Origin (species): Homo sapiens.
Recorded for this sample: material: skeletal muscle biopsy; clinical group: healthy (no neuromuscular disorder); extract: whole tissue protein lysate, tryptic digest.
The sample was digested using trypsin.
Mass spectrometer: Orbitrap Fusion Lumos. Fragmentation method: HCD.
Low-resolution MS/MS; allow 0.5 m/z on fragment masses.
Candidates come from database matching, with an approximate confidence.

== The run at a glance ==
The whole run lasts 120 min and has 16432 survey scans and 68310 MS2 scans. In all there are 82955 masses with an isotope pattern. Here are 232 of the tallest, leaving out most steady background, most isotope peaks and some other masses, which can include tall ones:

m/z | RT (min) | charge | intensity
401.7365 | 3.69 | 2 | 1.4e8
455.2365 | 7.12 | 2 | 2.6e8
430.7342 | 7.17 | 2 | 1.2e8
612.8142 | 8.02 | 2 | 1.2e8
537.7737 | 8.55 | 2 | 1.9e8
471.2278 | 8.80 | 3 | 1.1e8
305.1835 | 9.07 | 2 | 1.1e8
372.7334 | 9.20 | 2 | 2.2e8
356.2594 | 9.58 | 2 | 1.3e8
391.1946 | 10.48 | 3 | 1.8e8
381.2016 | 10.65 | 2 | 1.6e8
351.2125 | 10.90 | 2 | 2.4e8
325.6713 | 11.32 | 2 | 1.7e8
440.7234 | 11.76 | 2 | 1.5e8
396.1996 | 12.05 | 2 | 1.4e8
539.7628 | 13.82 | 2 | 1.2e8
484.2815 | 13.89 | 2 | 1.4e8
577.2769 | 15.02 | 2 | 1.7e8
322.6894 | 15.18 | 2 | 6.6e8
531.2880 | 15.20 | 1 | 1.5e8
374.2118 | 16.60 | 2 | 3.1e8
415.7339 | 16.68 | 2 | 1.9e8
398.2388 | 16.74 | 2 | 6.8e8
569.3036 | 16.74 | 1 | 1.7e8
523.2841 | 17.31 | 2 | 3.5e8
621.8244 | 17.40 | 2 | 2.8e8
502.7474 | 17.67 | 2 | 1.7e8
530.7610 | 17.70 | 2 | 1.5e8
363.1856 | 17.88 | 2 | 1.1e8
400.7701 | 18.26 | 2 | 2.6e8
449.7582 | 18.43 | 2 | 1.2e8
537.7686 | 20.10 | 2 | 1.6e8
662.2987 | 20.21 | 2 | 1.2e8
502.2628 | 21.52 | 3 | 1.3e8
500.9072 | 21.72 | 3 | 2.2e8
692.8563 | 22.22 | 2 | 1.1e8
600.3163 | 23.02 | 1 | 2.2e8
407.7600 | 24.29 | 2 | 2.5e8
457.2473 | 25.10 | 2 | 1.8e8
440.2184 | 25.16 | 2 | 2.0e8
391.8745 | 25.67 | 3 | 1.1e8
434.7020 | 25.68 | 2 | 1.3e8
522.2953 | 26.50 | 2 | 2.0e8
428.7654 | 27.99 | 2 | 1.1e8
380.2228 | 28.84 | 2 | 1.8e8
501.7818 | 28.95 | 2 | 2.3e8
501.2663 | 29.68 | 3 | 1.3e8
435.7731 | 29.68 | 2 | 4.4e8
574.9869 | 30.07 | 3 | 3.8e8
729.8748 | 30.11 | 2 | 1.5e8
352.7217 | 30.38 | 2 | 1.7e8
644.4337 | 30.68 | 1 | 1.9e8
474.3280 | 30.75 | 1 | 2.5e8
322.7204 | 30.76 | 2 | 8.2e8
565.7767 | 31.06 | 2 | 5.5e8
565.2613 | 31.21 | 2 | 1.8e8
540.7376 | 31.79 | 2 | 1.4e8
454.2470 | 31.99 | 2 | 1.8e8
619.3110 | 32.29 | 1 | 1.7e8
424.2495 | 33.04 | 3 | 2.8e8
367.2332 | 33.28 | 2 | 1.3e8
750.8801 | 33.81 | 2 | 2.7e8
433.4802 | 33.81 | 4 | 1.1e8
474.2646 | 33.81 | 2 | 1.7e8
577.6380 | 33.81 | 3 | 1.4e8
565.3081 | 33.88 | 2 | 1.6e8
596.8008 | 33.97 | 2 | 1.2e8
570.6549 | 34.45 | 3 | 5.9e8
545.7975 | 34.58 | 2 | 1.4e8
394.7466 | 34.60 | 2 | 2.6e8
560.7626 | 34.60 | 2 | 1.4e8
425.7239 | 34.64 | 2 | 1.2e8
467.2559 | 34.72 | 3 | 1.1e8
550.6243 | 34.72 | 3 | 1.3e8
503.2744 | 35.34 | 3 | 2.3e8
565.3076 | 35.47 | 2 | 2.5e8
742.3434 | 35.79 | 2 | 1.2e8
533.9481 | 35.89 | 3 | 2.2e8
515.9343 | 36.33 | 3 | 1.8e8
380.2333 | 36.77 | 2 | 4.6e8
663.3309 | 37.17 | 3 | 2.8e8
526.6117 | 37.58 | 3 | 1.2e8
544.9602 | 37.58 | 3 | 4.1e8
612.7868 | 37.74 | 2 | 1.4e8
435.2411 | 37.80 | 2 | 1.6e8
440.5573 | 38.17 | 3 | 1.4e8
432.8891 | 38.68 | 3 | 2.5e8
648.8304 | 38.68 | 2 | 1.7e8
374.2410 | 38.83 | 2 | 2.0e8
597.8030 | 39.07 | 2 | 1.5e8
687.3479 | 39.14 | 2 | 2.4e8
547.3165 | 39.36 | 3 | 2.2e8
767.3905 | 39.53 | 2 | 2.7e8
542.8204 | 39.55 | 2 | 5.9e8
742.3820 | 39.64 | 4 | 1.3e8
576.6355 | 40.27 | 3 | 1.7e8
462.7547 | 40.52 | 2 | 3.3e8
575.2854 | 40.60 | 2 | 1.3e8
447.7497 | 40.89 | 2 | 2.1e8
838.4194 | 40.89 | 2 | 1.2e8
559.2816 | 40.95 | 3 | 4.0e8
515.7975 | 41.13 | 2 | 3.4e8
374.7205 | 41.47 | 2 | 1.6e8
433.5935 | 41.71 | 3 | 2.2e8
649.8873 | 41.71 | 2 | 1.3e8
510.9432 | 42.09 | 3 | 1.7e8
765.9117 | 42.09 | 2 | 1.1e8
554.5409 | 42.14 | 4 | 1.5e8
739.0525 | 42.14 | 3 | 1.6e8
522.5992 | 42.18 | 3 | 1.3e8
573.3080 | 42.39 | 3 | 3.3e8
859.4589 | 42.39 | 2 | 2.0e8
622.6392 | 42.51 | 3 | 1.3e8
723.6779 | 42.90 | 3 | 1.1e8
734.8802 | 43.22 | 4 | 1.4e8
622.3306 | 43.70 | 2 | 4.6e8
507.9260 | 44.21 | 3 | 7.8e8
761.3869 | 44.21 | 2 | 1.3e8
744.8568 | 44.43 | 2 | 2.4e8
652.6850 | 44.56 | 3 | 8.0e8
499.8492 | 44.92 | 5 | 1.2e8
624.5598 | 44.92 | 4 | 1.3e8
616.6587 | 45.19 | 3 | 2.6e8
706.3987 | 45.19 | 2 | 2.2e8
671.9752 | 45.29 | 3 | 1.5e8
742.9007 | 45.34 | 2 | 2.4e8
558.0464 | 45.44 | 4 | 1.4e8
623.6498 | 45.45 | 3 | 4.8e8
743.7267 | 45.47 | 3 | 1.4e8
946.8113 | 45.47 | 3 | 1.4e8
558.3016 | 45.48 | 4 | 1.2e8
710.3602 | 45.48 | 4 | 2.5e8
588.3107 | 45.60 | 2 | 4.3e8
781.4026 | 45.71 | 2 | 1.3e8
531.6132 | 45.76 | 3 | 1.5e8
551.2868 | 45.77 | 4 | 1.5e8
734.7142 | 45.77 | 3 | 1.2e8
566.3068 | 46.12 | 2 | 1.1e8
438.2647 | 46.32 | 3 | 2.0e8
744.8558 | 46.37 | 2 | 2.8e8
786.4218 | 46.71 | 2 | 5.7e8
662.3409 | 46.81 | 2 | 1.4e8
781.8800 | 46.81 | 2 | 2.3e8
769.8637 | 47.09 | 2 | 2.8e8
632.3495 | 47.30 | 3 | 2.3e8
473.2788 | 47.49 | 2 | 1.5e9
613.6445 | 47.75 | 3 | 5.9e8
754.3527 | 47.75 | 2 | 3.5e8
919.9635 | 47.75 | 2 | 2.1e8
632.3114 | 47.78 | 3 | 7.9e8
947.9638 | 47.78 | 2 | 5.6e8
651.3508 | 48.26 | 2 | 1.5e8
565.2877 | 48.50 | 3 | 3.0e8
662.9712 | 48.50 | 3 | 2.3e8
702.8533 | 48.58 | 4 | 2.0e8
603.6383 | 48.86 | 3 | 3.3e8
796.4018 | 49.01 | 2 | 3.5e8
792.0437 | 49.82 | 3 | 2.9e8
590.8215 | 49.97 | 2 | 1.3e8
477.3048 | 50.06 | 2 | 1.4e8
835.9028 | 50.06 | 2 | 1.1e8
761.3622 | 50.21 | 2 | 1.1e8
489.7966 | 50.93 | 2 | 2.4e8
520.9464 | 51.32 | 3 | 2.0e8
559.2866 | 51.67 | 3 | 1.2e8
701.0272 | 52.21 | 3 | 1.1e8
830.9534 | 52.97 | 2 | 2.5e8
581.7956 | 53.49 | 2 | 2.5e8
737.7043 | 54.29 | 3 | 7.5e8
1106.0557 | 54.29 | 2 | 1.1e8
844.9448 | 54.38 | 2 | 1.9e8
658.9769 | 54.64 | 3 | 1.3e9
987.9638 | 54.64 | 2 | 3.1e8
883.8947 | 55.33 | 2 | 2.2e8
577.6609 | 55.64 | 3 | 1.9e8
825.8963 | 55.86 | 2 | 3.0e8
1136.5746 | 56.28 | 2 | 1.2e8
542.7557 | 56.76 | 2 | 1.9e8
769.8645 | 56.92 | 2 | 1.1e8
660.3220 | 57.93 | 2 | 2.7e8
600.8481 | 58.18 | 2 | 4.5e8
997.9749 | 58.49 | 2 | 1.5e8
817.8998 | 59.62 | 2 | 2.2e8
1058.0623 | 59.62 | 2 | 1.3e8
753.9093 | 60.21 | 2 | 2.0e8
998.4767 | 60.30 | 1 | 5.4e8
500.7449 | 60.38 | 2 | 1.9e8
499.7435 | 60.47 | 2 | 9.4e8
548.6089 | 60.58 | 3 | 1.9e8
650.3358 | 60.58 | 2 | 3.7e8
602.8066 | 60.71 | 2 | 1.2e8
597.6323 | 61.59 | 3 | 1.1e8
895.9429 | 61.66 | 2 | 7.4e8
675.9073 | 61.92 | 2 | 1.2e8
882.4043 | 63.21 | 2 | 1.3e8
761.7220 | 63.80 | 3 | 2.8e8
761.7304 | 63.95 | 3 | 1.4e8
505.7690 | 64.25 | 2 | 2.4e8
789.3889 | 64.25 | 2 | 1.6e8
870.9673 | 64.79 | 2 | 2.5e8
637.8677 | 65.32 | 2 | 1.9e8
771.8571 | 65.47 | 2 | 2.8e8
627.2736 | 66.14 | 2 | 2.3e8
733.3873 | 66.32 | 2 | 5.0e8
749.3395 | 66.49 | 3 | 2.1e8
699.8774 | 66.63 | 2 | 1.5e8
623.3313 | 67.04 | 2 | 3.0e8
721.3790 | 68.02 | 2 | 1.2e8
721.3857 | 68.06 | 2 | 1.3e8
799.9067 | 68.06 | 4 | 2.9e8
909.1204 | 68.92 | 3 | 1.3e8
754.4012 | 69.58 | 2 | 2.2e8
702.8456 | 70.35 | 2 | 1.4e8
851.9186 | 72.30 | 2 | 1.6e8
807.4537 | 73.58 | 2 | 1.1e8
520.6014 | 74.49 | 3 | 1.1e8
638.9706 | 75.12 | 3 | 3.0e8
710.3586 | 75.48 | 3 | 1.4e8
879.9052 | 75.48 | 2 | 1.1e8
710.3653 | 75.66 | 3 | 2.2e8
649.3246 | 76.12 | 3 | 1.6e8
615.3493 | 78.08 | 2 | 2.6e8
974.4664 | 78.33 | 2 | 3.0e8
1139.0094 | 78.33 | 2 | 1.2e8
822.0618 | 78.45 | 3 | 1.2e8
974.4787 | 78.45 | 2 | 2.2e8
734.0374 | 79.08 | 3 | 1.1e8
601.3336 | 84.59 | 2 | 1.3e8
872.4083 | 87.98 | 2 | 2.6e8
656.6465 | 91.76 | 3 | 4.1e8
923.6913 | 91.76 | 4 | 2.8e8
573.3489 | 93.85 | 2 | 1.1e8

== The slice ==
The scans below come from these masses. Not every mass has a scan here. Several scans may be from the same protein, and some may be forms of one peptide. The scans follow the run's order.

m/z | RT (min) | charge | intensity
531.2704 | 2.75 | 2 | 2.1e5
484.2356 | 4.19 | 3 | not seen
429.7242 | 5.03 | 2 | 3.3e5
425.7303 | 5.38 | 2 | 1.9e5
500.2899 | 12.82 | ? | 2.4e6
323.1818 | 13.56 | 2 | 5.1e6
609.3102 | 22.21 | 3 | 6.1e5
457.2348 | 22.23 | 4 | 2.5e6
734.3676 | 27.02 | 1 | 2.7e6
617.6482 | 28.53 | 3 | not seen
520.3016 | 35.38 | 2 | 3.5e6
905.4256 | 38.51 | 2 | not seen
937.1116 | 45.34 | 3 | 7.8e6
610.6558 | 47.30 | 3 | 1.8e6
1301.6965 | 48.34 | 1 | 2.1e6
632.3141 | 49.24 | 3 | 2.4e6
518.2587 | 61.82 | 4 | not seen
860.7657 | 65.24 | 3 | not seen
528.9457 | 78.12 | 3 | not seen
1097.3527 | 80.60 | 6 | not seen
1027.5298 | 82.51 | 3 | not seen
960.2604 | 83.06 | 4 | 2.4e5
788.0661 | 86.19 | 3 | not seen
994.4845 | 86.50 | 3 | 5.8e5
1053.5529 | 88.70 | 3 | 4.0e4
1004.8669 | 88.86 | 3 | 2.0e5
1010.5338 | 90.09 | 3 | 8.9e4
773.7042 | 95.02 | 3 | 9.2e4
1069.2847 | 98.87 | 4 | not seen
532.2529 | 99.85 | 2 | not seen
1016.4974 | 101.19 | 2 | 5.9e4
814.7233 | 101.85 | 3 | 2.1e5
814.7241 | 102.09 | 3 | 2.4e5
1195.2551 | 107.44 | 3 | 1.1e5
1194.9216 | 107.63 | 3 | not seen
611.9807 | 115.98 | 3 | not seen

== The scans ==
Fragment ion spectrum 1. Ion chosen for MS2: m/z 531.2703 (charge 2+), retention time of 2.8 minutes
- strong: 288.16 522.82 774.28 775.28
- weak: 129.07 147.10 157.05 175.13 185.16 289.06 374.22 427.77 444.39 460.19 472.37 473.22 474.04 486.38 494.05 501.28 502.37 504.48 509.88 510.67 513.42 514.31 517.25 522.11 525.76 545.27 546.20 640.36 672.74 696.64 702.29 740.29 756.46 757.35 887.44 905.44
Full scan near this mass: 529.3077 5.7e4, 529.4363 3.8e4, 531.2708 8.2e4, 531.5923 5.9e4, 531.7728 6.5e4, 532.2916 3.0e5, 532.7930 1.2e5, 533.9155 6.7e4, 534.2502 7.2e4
What each peak is: y1 +R = 175.13, y2 +I = 288.16, y8 = 905.44, b5 = 545.27, b7 +ND = 774.28, y1-H2O = 157.05, y6-NH3 = 702.29, b7-H2O = 756.46, b7-NH3 = 757.35, a1 = 129.07, b5 13C = 546.20, b7 13C = 775.28
Shortlist: {"RSVSDNDIR": "50%"}

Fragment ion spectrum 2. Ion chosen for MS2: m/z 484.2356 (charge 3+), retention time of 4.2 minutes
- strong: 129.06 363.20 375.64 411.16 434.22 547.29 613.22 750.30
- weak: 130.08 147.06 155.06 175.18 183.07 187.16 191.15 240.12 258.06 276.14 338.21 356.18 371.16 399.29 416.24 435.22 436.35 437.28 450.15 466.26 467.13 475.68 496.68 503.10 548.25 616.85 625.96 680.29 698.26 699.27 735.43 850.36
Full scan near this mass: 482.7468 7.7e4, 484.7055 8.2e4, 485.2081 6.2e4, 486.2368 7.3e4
What each peak is: y1 +K = 147.06, y2 +E = 276.14, y3 +S = 363.20, y4 +A = 434.22, y5 +L = 547.29, y7 +ST = 735.43, y9^2 +KE = 496.68, y11^2 +EE = 625.96, y1-H2O = 129.06, y2-H2O = 258.06, y4-H2O = 416.24, b2-H2O = 183.07, b6-H2O = 698.26, y4 13C = 435.22, y5 13C = 548.25
Shortlist: {"EAEEKESTLASEK": "99%"}
Protein: Smoothelin-like protein 1 (SMTNL1, A8MU46)

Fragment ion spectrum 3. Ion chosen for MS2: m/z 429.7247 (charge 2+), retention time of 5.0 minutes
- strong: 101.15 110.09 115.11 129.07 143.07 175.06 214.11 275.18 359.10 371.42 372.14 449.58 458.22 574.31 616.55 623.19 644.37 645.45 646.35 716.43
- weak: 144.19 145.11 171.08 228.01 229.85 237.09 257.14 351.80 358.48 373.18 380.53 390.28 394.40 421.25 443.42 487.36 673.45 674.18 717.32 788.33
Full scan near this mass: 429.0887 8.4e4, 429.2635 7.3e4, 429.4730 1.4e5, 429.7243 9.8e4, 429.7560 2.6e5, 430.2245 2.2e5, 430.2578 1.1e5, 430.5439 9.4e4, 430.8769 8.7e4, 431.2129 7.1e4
What each peak is: y1 +R = 175.06, y6 = 574.31, y8 +AA = 716.43, y9^2 +A = 394.40, b2 +AA = 143.07, b3 +A = 214.11, a2 = 115.11, a4 = 257.14, y8 13C = 717.32
Shortlist: {"AAAAAAGEAR": "98%"}
Protein: Dihydropteridine reductase (QDPR, P09417)

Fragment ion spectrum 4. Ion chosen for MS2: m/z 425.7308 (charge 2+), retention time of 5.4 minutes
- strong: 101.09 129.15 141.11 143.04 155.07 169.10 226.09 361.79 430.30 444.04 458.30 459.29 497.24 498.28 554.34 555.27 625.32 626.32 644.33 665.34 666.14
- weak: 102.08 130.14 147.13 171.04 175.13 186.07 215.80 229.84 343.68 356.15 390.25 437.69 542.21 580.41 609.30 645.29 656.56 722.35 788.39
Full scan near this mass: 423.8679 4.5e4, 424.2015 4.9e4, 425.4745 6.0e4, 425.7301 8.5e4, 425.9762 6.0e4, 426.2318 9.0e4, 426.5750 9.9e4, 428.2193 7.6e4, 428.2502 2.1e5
What each peak is: y1 +R = 175.13, y4 +HLE = 554.34, y5 +A = 625.32, y6 +P = 722.35, y6^2 = 361.79, b2 +QP = 226.09, a1 = 101.09, y4 13C = 555.27, y5 13C = 626.32
Shortlist: {"QPAHLER": "50%"}
Protein: BBSome complex member BBS7 (BBS7, Q8IWZ6), if the peptide is right

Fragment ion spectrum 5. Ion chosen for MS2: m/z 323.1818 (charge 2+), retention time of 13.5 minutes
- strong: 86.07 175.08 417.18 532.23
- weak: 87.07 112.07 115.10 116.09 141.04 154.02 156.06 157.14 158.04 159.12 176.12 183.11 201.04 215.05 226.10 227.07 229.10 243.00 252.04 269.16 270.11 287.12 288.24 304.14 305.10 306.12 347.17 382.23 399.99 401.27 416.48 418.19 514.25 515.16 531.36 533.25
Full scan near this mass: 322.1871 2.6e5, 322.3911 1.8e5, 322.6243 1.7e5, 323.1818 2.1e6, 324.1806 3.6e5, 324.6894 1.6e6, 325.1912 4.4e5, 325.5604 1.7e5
What each peak is: -
Shortlist: not identified

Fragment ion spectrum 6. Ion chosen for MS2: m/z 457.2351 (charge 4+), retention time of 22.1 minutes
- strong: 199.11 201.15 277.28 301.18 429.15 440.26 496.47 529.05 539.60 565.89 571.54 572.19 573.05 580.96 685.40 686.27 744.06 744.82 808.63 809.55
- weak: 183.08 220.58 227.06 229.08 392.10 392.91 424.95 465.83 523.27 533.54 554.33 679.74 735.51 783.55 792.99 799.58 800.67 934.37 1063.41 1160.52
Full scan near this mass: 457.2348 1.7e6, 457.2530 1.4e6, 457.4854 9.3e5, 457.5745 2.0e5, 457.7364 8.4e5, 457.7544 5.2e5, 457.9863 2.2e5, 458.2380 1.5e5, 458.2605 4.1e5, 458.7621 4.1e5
What each peak is: y3 +HRK = 440.26, y3^2 = 220.58, y4^2 +I = 277.28, y6 +DD = 783.55, y7^2 +F = 465.83, y8^2 +D = 523.27, y12^2 = 744.06, y12^3 = 496.47, y13^2 +E = 808.63, y13^3 = 539.60, b4^2 = 199.11, y13-H2O^2 = 799.58, a2 = 183.08
Shortlist: {"IPEGERVDFDDIHRK": "99%"}
Protein: Troponin T, slow skeletal muscle (TNNT1, P13805)

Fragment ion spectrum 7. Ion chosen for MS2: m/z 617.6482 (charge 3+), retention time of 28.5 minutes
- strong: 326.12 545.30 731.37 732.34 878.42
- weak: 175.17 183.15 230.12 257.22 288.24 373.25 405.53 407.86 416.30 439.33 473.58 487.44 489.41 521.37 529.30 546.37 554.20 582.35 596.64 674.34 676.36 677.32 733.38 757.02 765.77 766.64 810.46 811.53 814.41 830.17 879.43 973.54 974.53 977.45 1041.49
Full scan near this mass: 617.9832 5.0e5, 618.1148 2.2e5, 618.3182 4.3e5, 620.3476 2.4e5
What each peak is: y1 +R = 175.17, y2 +L = 288.24, y3 +Q = 416.30, y4 +E = 545.30, y5 +E = 674.34, y6 +G = 731.37, y7 +M[Oxidation] = 878.42, y8 +Y = 1041.49, y8^2 = 521.37, b2 +KK = 257.22, b5 +PLD = 582.35, b7 +ID = 810.46, b8 +Y = 973.54, b8^2 = 487.44, a4 = 439.33, y4 13C = 546.37, y6 13C = 732.34, b7 13C = 811.53, y7 13C = 879.43
Shortlist: {"KKPLDIDYM[Oxidation]GEEQLR": "99%"}
Protein: Troponin T, slow skeletal muscle (TNNT1, P13805)

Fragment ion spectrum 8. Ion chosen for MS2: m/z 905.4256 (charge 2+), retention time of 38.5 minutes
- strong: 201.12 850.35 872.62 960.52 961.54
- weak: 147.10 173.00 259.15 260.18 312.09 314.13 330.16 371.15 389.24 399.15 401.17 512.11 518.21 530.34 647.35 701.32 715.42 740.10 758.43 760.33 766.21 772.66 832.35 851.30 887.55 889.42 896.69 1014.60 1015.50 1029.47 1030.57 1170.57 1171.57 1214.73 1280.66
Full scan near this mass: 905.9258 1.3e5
What each peak is: y1 +K = 147.10, y2 +L = 260.18, y3 +E = 389.24, y4 +E = 518.21, y5 +E = 647.35, y6 +L = 760.33, y7 +E = 889.42, y8 +A = 960.52, y11 +GKC[+31.9898] = 1280.66, b2 +AE = 201.12, b3 +L = 314.13, b4 +S = 401.17, b5 +E = 530.34, b7 +GK = 715.42, b8 +C[+31.9898] = 850.35, y3-H2O = 371.15, b5-H2O = 512.11, b8-H2O = 832.35, a2 = 173.00, precursor-H2O^2 = 896.69, b8 13C = 851.30, y8 13C = 961.54
Shortlist: {"AELSEGKC[+31.9898]AELEEELK": "40%"}
Protein: Tropomyosin alpha-1 chain (TPM1, P09493), if the peptide is right

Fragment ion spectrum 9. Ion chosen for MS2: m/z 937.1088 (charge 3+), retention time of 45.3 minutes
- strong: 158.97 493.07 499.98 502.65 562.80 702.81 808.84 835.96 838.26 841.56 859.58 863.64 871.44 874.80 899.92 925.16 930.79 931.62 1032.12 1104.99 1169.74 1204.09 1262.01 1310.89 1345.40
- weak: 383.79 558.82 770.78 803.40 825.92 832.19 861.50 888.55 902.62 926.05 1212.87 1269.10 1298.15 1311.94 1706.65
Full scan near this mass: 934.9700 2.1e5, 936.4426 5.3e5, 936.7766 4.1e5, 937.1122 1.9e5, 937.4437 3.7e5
What each peak is: -
Shortlist: not identified

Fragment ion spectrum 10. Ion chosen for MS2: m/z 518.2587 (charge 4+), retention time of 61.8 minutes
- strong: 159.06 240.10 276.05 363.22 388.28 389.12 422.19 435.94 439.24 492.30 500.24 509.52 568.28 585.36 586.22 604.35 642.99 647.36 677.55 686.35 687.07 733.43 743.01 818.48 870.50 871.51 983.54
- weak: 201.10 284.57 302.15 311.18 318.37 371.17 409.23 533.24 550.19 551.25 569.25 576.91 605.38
What each peak is: y2 +EK = 276.05, y3 +S = 363.22, y4 +E = 492.30, y5 +L = 605.38, y6 +Q = 733.43, y7 +H = 870.50, y7^2 = 435.94, y8 +I = 983.54, y9^2 +W = 585.36, y10^2 +D = 642.99, y11^2 +S = 686.35, y12^2 +L = 743.01, b5 = 586.22, y11-H2O^2 = 677.55, b2-H2O = 240.10, b3-H2O = 311.18, b4-H2O = 439.24, b5-H2O = 568.28, W immonium = 159.06
Shortlist: {"EKAQELSDWIHQLESEK": "99%"}
Protein: Troponin T, slow skeletal muscle (TNNT1, P13805)

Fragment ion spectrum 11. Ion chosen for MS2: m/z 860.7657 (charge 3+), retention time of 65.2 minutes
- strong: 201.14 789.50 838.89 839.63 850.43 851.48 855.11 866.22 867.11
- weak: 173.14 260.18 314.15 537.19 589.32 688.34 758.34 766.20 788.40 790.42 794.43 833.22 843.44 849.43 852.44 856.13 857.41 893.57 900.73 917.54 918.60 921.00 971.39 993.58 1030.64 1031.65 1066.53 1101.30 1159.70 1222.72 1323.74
What each peak is: y2 +LK = 260.18, y5 +TNN = 589.32, y6 +V = 688.34, y7 +T = 789.50, y8 +K = 917.54, y9 +L = 1030.64, y10 +E = 1159.70, y13^2 +LEE = 766.20, y15^2 +AE = 866.22, y21^3 = 794.43, b2 +AE = 201.14, b3 +L = 314.15, b8 = 850.43, b8-NH3 = 833.22, a2 = 173.14, precursor-H2O^3 = 855.11, y7 13C = 790.42, b8 13C = 851.48, y8 13C = 918.60, y9 13C = 1031.65
Shortlist: {"AELSEGKC[+31.9898]AELEEELKTVTNNLK": "35%"}
Protein: Tropomyosin alpha-1 chain (TPM1, P09493), if the peptide is right

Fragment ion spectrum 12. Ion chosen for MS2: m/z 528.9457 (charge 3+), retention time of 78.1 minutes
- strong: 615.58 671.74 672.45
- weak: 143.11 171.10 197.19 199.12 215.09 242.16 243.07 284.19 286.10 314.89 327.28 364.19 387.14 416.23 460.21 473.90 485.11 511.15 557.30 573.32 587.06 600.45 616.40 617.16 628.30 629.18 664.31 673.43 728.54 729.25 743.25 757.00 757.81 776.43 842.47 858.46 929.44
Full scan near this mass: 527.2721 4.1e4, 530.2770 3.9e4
What each peak is: y6 = 615.58, b2 +GI = 171.10, b3 +A = 242.16, b6 +TN[Deamidated]D = 573.32, b8 +VG = 729.25, b9 +I = 842.47, b14^2 = 671.74, a2 = 143.11, b7 or y13^2 = 672.45, y6 13C = 616.40
Shortlist: {"GIATN[Deamidated]DVGIQKDGAPK": "35%"}
Protein: Electron transfer flavoprotein-ubiquinone oxidoreductase, mitochondrial (ETFDH, Q16134), if the peptide is right

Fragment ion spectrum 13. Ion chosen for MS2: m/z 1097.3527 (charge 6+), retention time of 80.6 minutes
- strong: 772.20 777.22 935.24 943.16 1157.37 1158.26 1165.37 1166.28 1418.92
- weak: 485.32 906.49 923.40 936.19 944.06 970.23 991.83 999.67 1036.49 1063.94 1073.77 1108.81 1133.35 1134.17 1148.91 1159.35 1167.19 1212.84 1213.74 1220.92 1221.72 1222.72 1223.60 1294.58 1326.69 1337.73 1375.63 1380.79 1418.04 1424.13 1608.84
What each peak is: -
Shortlist: none found

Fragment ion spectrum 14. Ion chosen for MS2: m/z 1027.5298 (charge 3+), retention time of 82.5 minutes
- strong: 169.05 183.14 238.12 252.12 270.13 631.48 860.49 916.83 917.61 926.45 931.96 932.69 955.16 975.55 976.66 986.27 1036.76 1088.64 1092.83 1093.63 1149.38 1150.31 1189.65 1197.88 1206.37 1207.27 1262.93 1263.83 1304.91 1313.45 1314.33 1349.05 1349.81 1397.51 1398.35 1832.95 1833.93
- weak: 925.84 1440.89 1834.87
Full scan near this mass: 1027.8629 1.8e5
What each peak is: y8 = 975.55, y9 +L = 1088.64, y25^2 = 1349.05, b13 = 1189.65, b20^2 = 931.96
Shortlist: {"AGPGVVRKNPGVGNGDDEAAELM[Oxidation]QQVNVLK with an M+2 precursor": "70%", "AGPGVVRKNPGVGN[Deamidated]GDDEAAELM[Oxidation]QQVNVLK with an M+1 precursor": "5%"}
A deamidated peptide is hard to tell from a heavier isotope of the unmodified one.
Protein: Microtubule-associated protein RP/EB family member 1 (MAPRE1, Q15691), if the peptide is right

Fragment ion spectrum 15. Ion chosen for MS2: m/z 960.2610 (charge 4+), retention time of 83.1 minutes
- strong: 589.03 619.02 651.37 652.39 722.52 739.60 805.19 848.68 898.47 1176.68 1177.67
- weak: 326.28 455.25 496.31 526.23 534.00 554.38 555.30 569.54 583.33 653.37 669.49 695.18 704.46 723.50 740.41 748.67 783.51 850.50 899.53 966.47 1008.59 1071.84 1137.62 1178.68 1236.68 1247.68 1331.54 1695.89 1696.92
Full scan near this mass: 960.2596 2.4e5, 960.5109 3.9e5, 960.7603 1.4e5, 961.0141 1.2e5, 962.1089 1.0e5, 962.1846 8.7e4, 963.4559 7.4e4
What each peak is: y6 = 554.38, y7 +P = 651.37, y7^2 = 326.28, y8 +A = 722.52, y9 +Q = 850.50, y11 +SA = 1008.59, y13 +PA = 1176.68, y13^2 = 589.03, y14 +A = 1247.68, b7 = 783.51, b8 +D = 898.47, b10^2 +PA = 534.00, b11 +A = 1137.62, b11^2 = 569.54, b12 +V = 1236.68, b12^2 = 619.02, b13^2 +T = 669.49, b15^2 +SA = 748.67, b16^2 +L = 805.19, b17 +S = 1695.89, b17^2 = 848.68, b27^2 = 1331.54, y8-H2O = 704.46, y7 13C = 652.39, y8 13C = 723.50, b8 13C = 899.53, y13 13C = 1177.67, b17 13C = 1696.92
Shortlist: {"YRLPPGVDPAAVTSALSPEGVLSIQ[Deamidated]AAPASAQAPPPAAAK": "40%", "YRLPPGVDPAAVTSALSPEGVLSIQAAPASAQAPPPAAAK with an M+1 precursor": "30%"}
A deamidated peptide is hard to tell from a heavier isotope of the unmodified one.
Protein: Heat shock protein beta-6 (HSPB6, O14558), if the peptide is right

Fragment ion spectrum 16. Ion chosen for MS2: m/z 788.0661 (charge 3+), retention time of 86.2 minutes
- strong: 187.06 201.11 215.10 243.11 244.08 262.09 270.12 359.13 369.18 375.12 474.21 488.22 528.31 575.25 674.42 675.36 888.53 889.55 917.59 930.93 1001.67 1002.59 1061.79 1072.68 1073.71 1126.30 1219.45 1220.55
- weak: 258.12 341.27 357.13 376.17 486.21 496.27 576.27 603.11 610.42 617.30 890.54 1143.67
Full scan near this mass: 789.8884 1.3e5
What each peak is: y2 +DK = 262.09, y3 +L = 375.12, y4 +V = 474.21, y5 +T = 575.25, y6 +V = 674.42, y8 +TI = 888.53, y9 +L = 1001.67, y10 +A = 1072.68, y11 +A = 1143.67, b2 +LS = 201.11, b5 +SVT = 488.22, b6 +E = 617.30, b11 = 1219.45, b11^2 = 610.42, y2-H2O = 244.08, y3-H2O = 357.13, b3-H2O = 270.12, b4-H2O = 369.18, y5 13C = 576.27, y6 13C = 675.36, b11 13C = 1220.55
Shortlist: {"LSSVTEDEDQDAALTIVTVLDK": "99%"}
Protein: Caveolae-associated protein 4 (CAVIN4, Q5BKX8)

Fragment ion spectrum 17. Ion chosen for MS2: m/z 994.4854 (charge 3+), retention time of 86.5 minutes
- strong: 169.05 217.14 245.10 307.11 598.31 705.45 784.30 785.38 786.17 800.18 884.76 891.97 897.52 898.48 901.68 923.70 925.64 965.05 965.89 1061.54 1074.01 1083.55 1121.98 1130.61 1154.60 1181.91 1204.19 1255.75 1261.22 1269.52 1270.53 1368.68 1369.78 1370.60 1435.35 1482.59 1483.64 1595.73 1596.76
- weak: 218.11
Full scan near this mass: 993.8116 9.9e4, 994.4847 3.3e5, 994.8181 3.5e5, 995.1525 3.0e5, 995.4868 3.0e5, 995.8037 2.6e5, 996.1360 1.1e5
What each peak is: -
Shortlist: not identified

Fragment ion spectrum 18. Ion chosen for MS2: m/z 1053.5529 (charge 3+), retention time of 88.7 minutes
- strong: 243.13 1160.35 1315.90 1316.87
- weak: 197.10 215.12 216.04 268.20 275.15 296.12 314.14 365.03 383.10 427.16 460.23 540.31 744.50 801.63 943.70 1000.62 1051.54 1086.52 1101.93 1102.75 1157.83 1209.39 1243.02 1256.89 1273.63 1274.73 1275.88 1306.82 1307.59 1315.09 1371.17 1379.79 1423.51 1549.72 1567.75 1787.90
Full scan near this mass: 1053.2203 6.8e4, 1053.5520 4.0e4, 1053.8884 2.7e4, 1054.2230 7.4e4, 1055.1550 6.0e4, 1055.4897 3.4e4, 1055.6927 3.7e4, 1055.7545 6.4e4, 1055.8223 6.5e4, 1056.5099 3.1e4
What each peak is: y2 +KQ = 275.15, y4 +NA = 460.23, y11 = 1273.63, y18^2 = 943.70, y21^2 +GFL = 1101.93, y23^2 +VD = 1209.39, y25^2 +PD = 1315.09, b2 +EL = 243.13, b3 +A = 314.14, b3-H2O = 296.12, b4-H2O = 383.10, a2 = 215.12, y14^2 or y7 = 801.63, y11 13C = 1274.73
Shortlist: {"ELASQPDVDGFLVGGASLKPEFVDIINAKQ with an M+1 precursor": "55%"}
Protein: Triosephosphate isomerase (TPI1, P60174), if the peptide is right

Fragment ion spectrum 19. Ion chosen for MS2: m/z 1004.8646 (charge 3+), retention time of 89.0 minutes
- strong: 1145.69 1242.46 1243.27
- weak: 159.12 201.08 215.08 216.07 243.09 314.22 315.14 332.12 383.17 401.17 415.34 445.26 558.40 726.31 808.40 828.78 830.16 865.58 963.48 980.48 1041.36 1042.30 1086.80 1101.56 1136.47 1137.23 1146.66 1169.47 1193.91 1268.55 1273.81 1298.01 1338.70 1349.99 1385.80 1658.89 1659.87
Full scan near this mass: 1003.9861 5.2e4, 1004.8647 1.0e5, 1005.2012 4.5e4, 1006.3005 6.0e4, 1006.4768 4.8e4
What each peak is: -
Shortlist: unidentified

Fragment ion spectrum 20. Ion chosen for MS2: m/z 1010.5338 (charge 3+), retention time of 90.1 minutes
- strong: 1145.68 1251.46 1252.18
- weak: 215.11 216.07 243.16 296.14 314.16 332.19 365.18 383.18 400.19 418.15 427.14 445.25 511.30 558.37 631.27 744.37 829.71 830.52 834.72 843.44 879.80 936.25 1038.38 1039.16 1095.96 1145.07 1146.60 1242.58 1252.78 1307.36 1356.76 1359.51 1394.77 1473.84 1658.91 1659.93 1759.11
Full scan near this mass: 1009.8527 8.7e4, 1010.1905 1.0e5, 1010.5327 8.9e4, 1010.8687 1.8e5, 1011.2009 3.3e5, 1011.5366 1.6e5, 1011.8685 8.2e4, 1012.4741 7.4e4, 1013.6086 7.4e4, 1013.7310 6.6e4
What each peak is: y3 +NAK = 332.19, y4 +I = 445.25, y5 +I = 558.37, y10 = 1145.68, y13 +SLK = 1473.84, y16 +GGA = 1658.91, y17^2 +V = 879.80, y18^2 +L = 936.25, y20^2 +GF = 1038.38, y21^2 +D = 1095.96, y22^2 +V = 1145.07, y24^2 +PD = 1251.46, y24^3 = 834.72, b2 +EL = 243.16, b3 +A = 314.16, b3-H2O = 296.14, b4-H2O = 383.18, b5-H2O = 511.30, a2 = 215.11, y10 13C = 1146.60, y16 13C = 1659.93
Shortlist: {"ELASQPDVDGFLVGGASLKPEFVDIINAK": "99%"}
Protein: Triosephosphate isomerase (TPI1, P60174)

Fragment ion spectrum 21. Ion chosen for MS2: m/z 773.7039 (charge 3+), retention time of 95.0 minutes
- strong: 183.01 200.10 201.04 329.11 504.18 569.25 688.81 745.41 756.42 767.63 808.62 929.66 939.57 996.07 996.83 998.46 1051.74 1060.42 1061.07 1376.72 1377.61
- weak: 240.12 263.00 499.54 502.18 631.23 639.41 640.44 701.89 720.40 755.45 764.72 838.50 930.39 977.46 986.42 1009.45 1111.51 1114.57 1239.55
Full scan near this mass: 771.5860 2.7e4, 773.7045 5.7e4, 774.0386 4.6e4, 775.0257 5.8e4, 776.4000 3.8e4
What each peak is: y2 +LM = 263.00, y8 = 998.46, y9 +L = 1111.51, y10 +Q = 1239.55, y11 +H = 1376.72, y11^2 = 688.81, y12^2 +I = 745.41, y13^2 +W = 838.50, y15^2 +SD = 939.57, y16^2 +L = 996.07, y17^2 +E = 1060.42, b2 +AQ = 200.10, b3 +E = 329.11, y15-H2O^2 = 930.39, y17-H2O^2 = 1051.74, b2-NH3 = 183.01, y11 13C = 1377.61
Shortlist: {"AQELSDWIHQLESEKFDLM": "99%"}
Protein: Troponin T, slow skeletal muscle (TNNT1, P13805)

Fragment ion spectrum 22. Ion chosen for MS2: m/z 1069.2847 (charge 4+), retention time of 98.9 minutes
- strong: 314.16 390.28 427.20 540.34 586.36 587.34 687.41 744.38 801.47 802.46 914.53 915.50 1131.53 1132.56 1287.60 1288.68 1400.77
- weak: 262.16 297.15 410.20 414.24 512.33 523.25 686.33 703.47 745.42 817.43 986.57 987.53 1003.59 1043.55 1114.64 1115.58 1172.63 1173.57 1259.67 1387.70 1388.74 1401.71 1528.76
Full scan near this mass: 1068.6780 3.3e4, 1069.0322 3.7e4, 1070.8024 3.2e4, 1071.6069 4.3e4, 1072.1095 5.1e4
What each peak is: y2 +SR = 262.16, y3 +Q = 390.28, y5 +PV = 586.36, y6 +T = 687.41, y7 +G = 744.38, y8 +G = 801.47, y9 +L = 914.53, y10 +E = 1043.55, y11 +E = 1172.63, y12 +D = 1287.60, y14 +QL = 1528.76, b3 +QGQ = 314.16, b4 +I = 427.20, b5 +I = 540.34, b6 +Y = 703.47, b7 +N = 817.43, b8 +W = 1003.59, b9 +Q = 1131.53, b11 +GA = 1259.67, b12 +Q = 1387.70, b3-NH3 = 297.15, b4-NH3 = 410.20, b5-NH3 = 523.25, b6-NH3 = 686.33, b8-NH3 = 986.57, a5 = 512.33, y5 13C = 587.34, y7 13C = 745.42, y8 13C = 802.46, y9 13C = 915.50, b9 13C = 1132.56, y11 13C = 1173.57, y12 13C = 1288.68, b12 13C = 1388.74
Shortlist: {"QGQIIYNWQGAQSTQDEVAASAILTAQLDEELGGTPVQSR with an M+1 precursor": "85%"}
Protein: Gelsolin (GSN, P06396)

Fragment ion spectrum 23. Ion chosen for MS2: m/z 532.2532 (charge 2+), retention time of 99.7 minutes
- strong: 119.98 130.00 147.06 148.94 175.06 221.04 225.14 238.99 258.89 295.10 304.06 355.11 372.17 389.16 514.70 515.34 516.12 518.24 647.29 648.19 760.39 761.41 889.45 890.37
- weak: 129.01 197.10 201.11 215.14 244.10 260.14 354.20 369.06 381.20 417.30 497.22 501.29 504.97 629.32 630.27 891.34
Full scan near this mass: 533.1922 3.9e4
What each peak is: y2 +LK = 260.14, y3 +E = 389.16, y4 +E = 518.24, y5 +E = 647.29, y6 +L = 760.39, y6^2 = 381.20, y7 +E = 889.45, b2 +CA = 175.06, b3 +E = 304.06, y1-H2O = 129.01, y3-NH3 = 372.17, y4-NH3 = 501.29, y5-H2O = 629.32, y5-NH3 = 630.27, y1 or a2 = 147.06, y5 13C = 648.19, y7 13C = 890.37
Shortlist: {"CAELEEELK": "90%"}
Protein: Tropomyosin alpha-1 chain (TPM1, P09493)

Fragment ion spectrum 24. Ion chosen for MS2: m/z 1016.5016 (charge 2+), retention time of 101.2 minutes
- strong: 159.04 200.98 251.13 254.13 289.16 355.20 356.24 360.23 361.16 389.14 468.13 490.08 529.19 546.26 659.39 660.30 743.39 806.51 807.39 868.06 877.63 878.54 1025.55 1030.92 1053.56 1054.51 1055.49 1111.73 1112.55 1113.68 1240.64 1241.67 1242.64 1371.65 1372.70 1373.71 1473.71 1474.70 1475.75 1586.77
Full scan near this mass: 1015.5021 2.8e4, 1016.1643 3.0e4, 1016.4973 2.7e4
What each peak is: y3 +GGR = 289.16, y4 +A = 360.23, y5 +W = 546.26, y6 +L = 659.39, y7 +F = 806.51, y8 +A = 877.63, y10 +SF = 1111.73, y11 +E = 1240.64, y12 +M = 1371.65, b2 +LS = 200.98, b7 = 660.30, b13 = 1372.70, b3-H2O = 254.13, W immonium = 159.04, b13 13C = 1373.71
Shortlist: {"LSASSLTMESFAFLWAGGR with an M+1 precursor": "25%"}
Protein: Heterogeneous nuclear ribonucleoprotein U (HNRNPU, Q00839), if the peptide is right

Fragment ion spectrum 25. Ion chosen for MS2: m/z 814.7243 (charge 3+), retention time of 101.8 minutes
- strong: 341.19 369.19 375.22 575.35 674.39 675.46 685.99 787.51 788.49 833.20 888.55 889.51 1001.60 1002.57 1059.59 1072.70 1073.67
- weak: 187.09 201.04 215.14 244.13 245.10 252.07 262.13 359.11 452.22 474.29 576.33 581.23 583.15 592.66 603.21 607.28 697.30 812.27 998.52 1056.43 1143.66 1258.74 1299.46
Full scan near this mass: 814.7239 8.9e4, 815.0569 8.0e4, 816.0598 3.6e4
Compared with scan 16, this peptide measures about 79.97 Da heavier. Shared peaks include that scan's y3, y4, y5, y6, y8, y9, y10 and y11. Moved by the same mass: scan 16's b6 to 697.30, b11 to 1299.46.
What each peak is: y2 +DK = 262.13, y3 +L = 375.22, y4 +V = 474.29, y5 +T = 575.35, y6 +V = 674.39, y7 +I = 787.51, y8 +T = 888.55, y9 +L = 1001.60, y10 +A = 1072.70, y11 +A = 1143.66, y12 +D = 1258.74, b2 +LS = 201.04, b6 = 697.30, b7 +D = 812.27, b9 +ED = 1056.43, b11 +QD = 1299.46, b12^2 +A = 685.99, y2-H2O = 244.13, b4-H3PO4 = 369.19, y5 13C = 576.33, y6 13C = 675.46, y7 13C = 788.49, y8 13C = 889.51, y9 13C = 1002.57, y10 13C = 1073.67
Shortlist: {"LSS[Phospho]VTEDEDQDAALTIVTVLDK": "70%", "LSSVT[Phospho]EDEDQDAALTIVTVLDK": "15%", "LS[Phospho]SVTEDEDQDAALTIVTVLDK": "10%"}
The fragments leave the site open.
Protein: Caveolae-associated protein 4 (CAVIN4, Q5BKX8)

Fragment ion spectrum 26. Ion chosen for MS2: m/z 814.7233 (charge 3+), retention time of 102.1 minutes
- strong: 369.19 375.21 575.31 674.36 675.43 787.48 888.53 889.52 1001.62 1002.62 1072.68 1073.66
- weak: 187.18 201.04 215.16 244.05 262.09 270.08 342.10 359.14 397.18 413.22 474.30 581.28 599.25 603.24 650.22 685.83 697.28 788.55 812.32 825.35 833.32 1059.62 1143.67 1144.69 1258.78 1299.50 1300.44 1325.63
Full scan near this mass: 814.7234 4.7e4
Against scan 16, this peptide measures about 79.97 Da heavier. Recurring here: scan 16's y3, y4, y5, y6, y8, y9, y10 and y11. Shifted by that mass, divided by the ion's charge: scan 16's b6 to 697.28, b11 to 1299.50, b11^2 to 650.22.
What each peak is: y2 +DK = 262.09, y3 +L = 375.21, y4 +V = 474.30, y5 +T = 575.31, y6 +V = 674.36, y7 +I = 787.48, y8 +T = 888.53, y9 +L = 1001.62, y10 +A = 1072.68, y11 +A = 1143.67, y12 +D = 1258.78, b2 +LS = 201.04, b6 = 697.28, b7 +D = 812.32, b11 = 1299.50, b11^2 = 650.22, b12^2 +A = 685.83, y2-H2O = 244.05, b3-H3PO4 = 270.08, b4-H3PO4 = 369.19, b6-H3PO4 = 599.25, y6 13C = 675.43, y7 13C = 788.55, y8 13C = 889.52, y9 13C = 1002.62, y10 13C = 1073.66, y11 13C = 1144.69, b11 13C = 1300.44
Shortlist: {"LSS[Phospho]VTEDEDQDAALTIVTVLDK": "75%", "LSSVT[Phospho]EDEDQDAALTIVTVLDK": "10%", "LS[Phospho]SVTEDEDQDAALTIVTVLDK": "10%"}
The fragments leave the site open.
Protein: Caveolae-associated protein 4 (CAVIN4, Q5BKX8)

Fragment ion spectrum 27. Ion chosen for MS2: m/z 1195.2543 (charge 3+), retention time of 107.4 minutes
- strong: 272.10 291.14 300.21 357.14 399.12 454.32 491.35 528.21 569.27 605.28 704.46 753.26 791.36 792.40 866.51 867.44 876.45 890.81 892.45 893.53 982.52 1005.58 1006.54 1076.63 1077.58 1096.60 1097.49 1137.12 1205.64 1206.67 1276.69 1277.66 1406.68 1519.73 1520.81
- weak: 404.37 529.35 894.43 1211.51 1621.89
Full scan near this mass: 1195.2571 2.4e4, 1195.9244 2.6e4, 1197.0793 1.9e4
What each peak is: y3 +GSK = 291.14, y4 +L = 404.37, y5 +S = 491.35, y6 +N = 605.28, y7 +V = 704.46, y8 +S = 791.36, y9 +T = 892.45, y10 +I = 1005.58, y11 +A = 1076.63, y12 +E = 1205.64, y13 +A = 1276.69, y15 +NE = 1519.73, b2 +WL = 300.21, b3 +V = 399.12, b4 +E = 528.21, b6 +PQ = 753.26, b7 +I = 866.51, b9 +DD = 1096.60, b14 = 1621.89, y27-H2O^2 = 1406.68, a2 = 272.10, b4 13C = 529.35, y8 13C = 792.40, y9 13C = 893.53, y10 13C = 1006.54, b9 13C = 1097.49, y12 13C = 1206.67, y13 13C = 1277.66, y15 13C = 1520.81
Shortlist: {"WLVEPQIDDPNSNLEEAINEAEAITSVNSLGSK with an M+1 precursor": "80%"}
Protein: Endonuclease domain-containing 1 protein (ENDOD1, O94919), if the peptide is right

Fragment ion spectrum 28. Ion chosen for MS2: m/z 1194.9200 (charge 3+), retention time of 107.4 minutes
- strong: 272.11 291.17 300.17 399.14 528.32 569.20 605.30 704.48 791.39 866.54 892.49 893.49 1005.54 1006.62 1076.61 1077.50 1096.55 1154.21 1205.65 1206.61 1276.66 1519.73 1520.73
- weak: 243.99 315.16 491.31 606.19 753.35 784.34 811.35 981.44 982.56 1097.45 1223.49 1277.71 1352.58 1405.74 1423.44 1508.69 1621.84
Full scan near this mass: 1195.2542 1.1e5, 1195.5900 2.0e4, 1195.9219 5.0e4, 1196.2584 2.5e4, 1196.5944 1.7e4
What each peak is: y3 +GSK = 291.17, y5 +SL = 491.31, y6 +N = 605.30, y7 +V = 704.48, y8 +S = 791.39, y9 +T = 892.49, y10 +I = 1005.54, y11 +A = 1076.61, y12 +E = 1205.65, y13 +A = 1276.66, y14 +E = 1405.74, y15 +N = 1519.73, b2 +WL = 300.17, b3 +V = 399.14, b4 +E = 528.32, b6 +PQ = 753.35, b7 +I = 866.54, b9 +DD = 1096.55, b13 = 1508.69, b14 +L = 1621.84, b14^2 = 811.35, b20^2 = 1154.21, a2 = 272.11, b8 or y19^2 = 981.44, y6 13C = 606.19, y9 13C = 893.49, y10 13C = 1006.62, y11 13C = 1077.50, b9 13C = 1097.45, y12 13C = 1206.61, y13 13C = 1277.71, y15 13C = 1520.73
Shortlist: {"WLVEPQIDDPNSNLEEAINEAEAITSVNSLGSK": "99%"}
Protein: Endonuclease domain-containing 1 protein (ENDOD1, O94919)

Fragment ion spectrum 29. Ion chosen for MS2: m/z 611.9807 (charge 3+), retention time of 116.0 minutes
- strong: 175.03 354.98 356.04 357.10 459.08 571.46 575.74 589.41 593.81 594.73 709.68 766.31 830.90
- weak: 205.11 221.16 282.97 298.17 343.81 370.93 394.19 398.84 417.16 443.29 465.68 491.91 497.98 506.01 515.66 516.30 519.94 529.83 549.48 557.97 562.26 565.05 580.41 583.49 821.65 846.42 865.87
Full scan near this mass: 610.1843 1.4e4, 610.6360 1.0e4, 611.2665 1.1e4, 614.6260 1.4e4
What each peak is: y5 = 589.41, y9^2 = 516.30, y10^2 +E = 580.41, y12^2 +EE = 709.68, y13^2 +L = 766.31, y14^2 +E = 830.90, y15^2 +A = 865.87, b2 +CA = 175.03, b4 +EL = 417.16, b8^2 or y8^2 = 459.08
Shortlist: {"CAELEEELKTVTNNLK": "90%"}
Protein: Tropomyosin alpha-1 chain (TPM1, P09493)

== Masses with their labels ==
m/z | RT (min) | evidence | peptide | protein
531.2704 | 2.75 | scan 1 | RSVSDNDIR (only a guess) | -
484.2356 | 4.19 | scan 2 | EAEEKESTLASEK | SMTNL1
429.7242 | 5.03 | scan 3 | AAAAAAGEAR | QDPR
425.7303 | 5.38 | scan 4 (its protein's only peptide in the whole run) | QPAHLER (only a guess) | BBS7, if the peptide is right (rests on one peptide)
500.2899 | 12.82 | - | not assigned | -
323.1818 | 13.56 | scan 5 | not assigned | -
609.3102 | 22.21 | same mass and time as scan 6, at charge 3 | IPEGERVDFDDIHRK | TNNT1
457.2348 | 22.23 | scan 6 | IPEGERVDFDDIHRK | TNNT1
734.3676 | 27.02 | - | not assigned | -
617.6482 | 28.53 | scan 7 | KKPLDIDYM[Oxidation]GEEQLR | TNNT1
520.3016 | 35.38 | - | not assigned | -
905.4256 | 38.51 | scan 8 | AELSEGKC[+31.9898]AELEEELK (only a guess) | TPM1, if the peptide is right
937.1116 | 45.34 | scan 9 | not assigned | -
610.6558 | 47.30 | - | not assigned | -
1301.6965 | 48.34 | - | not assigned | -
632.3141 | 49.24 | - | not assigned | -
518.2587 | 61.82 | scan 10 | EKAQELSDWIHQLESEK | TNNT1
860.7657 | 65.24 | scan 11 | AELSEGKC[+31.9898]AELEEELKTVTNNLK (only a guess) | TPM1, if the peptide is right
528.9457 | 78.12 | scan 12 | GIATN[Deamidated]DVGIQKDGAPK (only a guess) | ETFDH, if the peptide is right
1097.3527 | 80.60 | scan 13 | not assigned | -
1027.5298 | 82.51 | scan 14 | AGPGVVRKNPGVGNGDDEAAELM[Oxidation]QQVNVLK with an M+2 precursor (uncertain) | MAPRE1, if the peptide is right
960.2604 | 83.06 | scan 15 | YRLPPGVDPAAVTSALSPEGVLSIQ[Deamidated]AAPASAQAPPPAAAK (only a guess) | HSPB6, if the peptide is right
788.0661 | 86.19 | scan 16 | LSSVTEDEDQDAALTIVTVLDK | CAVIN4
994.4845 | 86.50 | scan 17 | not assigned | -
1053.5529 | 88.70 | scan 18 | ELASQPDVDGFLVGGASLKPEFVDIINAKQ with an M+1 precursor (uncertain) | TPI1, if the peptide is right
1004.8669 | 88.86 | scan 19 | not assigned | -
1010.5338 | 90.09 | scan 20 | ELASQPDVDGFLVGGASLKPEFVDIINAK | TPI1
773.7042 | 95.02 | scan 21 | AQELSDWIHQLESEKFDLM | TNNT1
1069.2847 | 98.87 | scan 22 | QGQIIYNWQGAQSTQDEVAASAILTAQLDEELGGTPVQSR with an M+1 precursor | GSN
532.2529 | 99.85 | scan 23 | CAELEEELK | TPM1
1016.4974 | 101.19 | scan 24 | LSASSLTMESFAFLWAGGR with an M+1 precursor (only a guess) | HNRNPU, if the peptide is right
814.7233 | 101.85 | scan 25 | LSS[Phospho]VTEDEDQDAALTIVTVLDK (site uncertain) | CAVIN4
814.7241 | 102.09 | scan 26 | LSS[Phospho]VTEDEDQDAALTIVTVLDK (site uncertain) | CAVIN4
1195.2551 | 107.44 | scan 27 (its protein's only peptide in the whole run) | WLVEPQIDDPNSNLEEAINEAEAITSVNSLGSK with an M+1 precursor (uncertain) | ENDOD1, if the peptide is right (rests on one peptide)
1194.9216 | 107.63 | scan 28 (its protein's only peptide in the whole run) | WLVEPQIDDPNSNLEEAINEAEAITSVNSLGSK | ENDOD1 (rests on one peptide)
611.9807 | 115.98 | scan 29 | CAELEEELKTVTNNLK | TPM1

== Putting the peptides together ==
- Scans 6, 7, 10 and 21: 4 peptides of Troponin T, slow skeletal muscle (TNNT1, P13805). These scans cover residues 55-69, 190-204 and 221-241 of its 278 residues.
- Scans 23 and 29: 2 peptides of Tropomyosin alpha-1 chain (TPM1, P09493). These scans cover residues 190-205 of its 284 residues. Scans 8 and 11 may belong here too.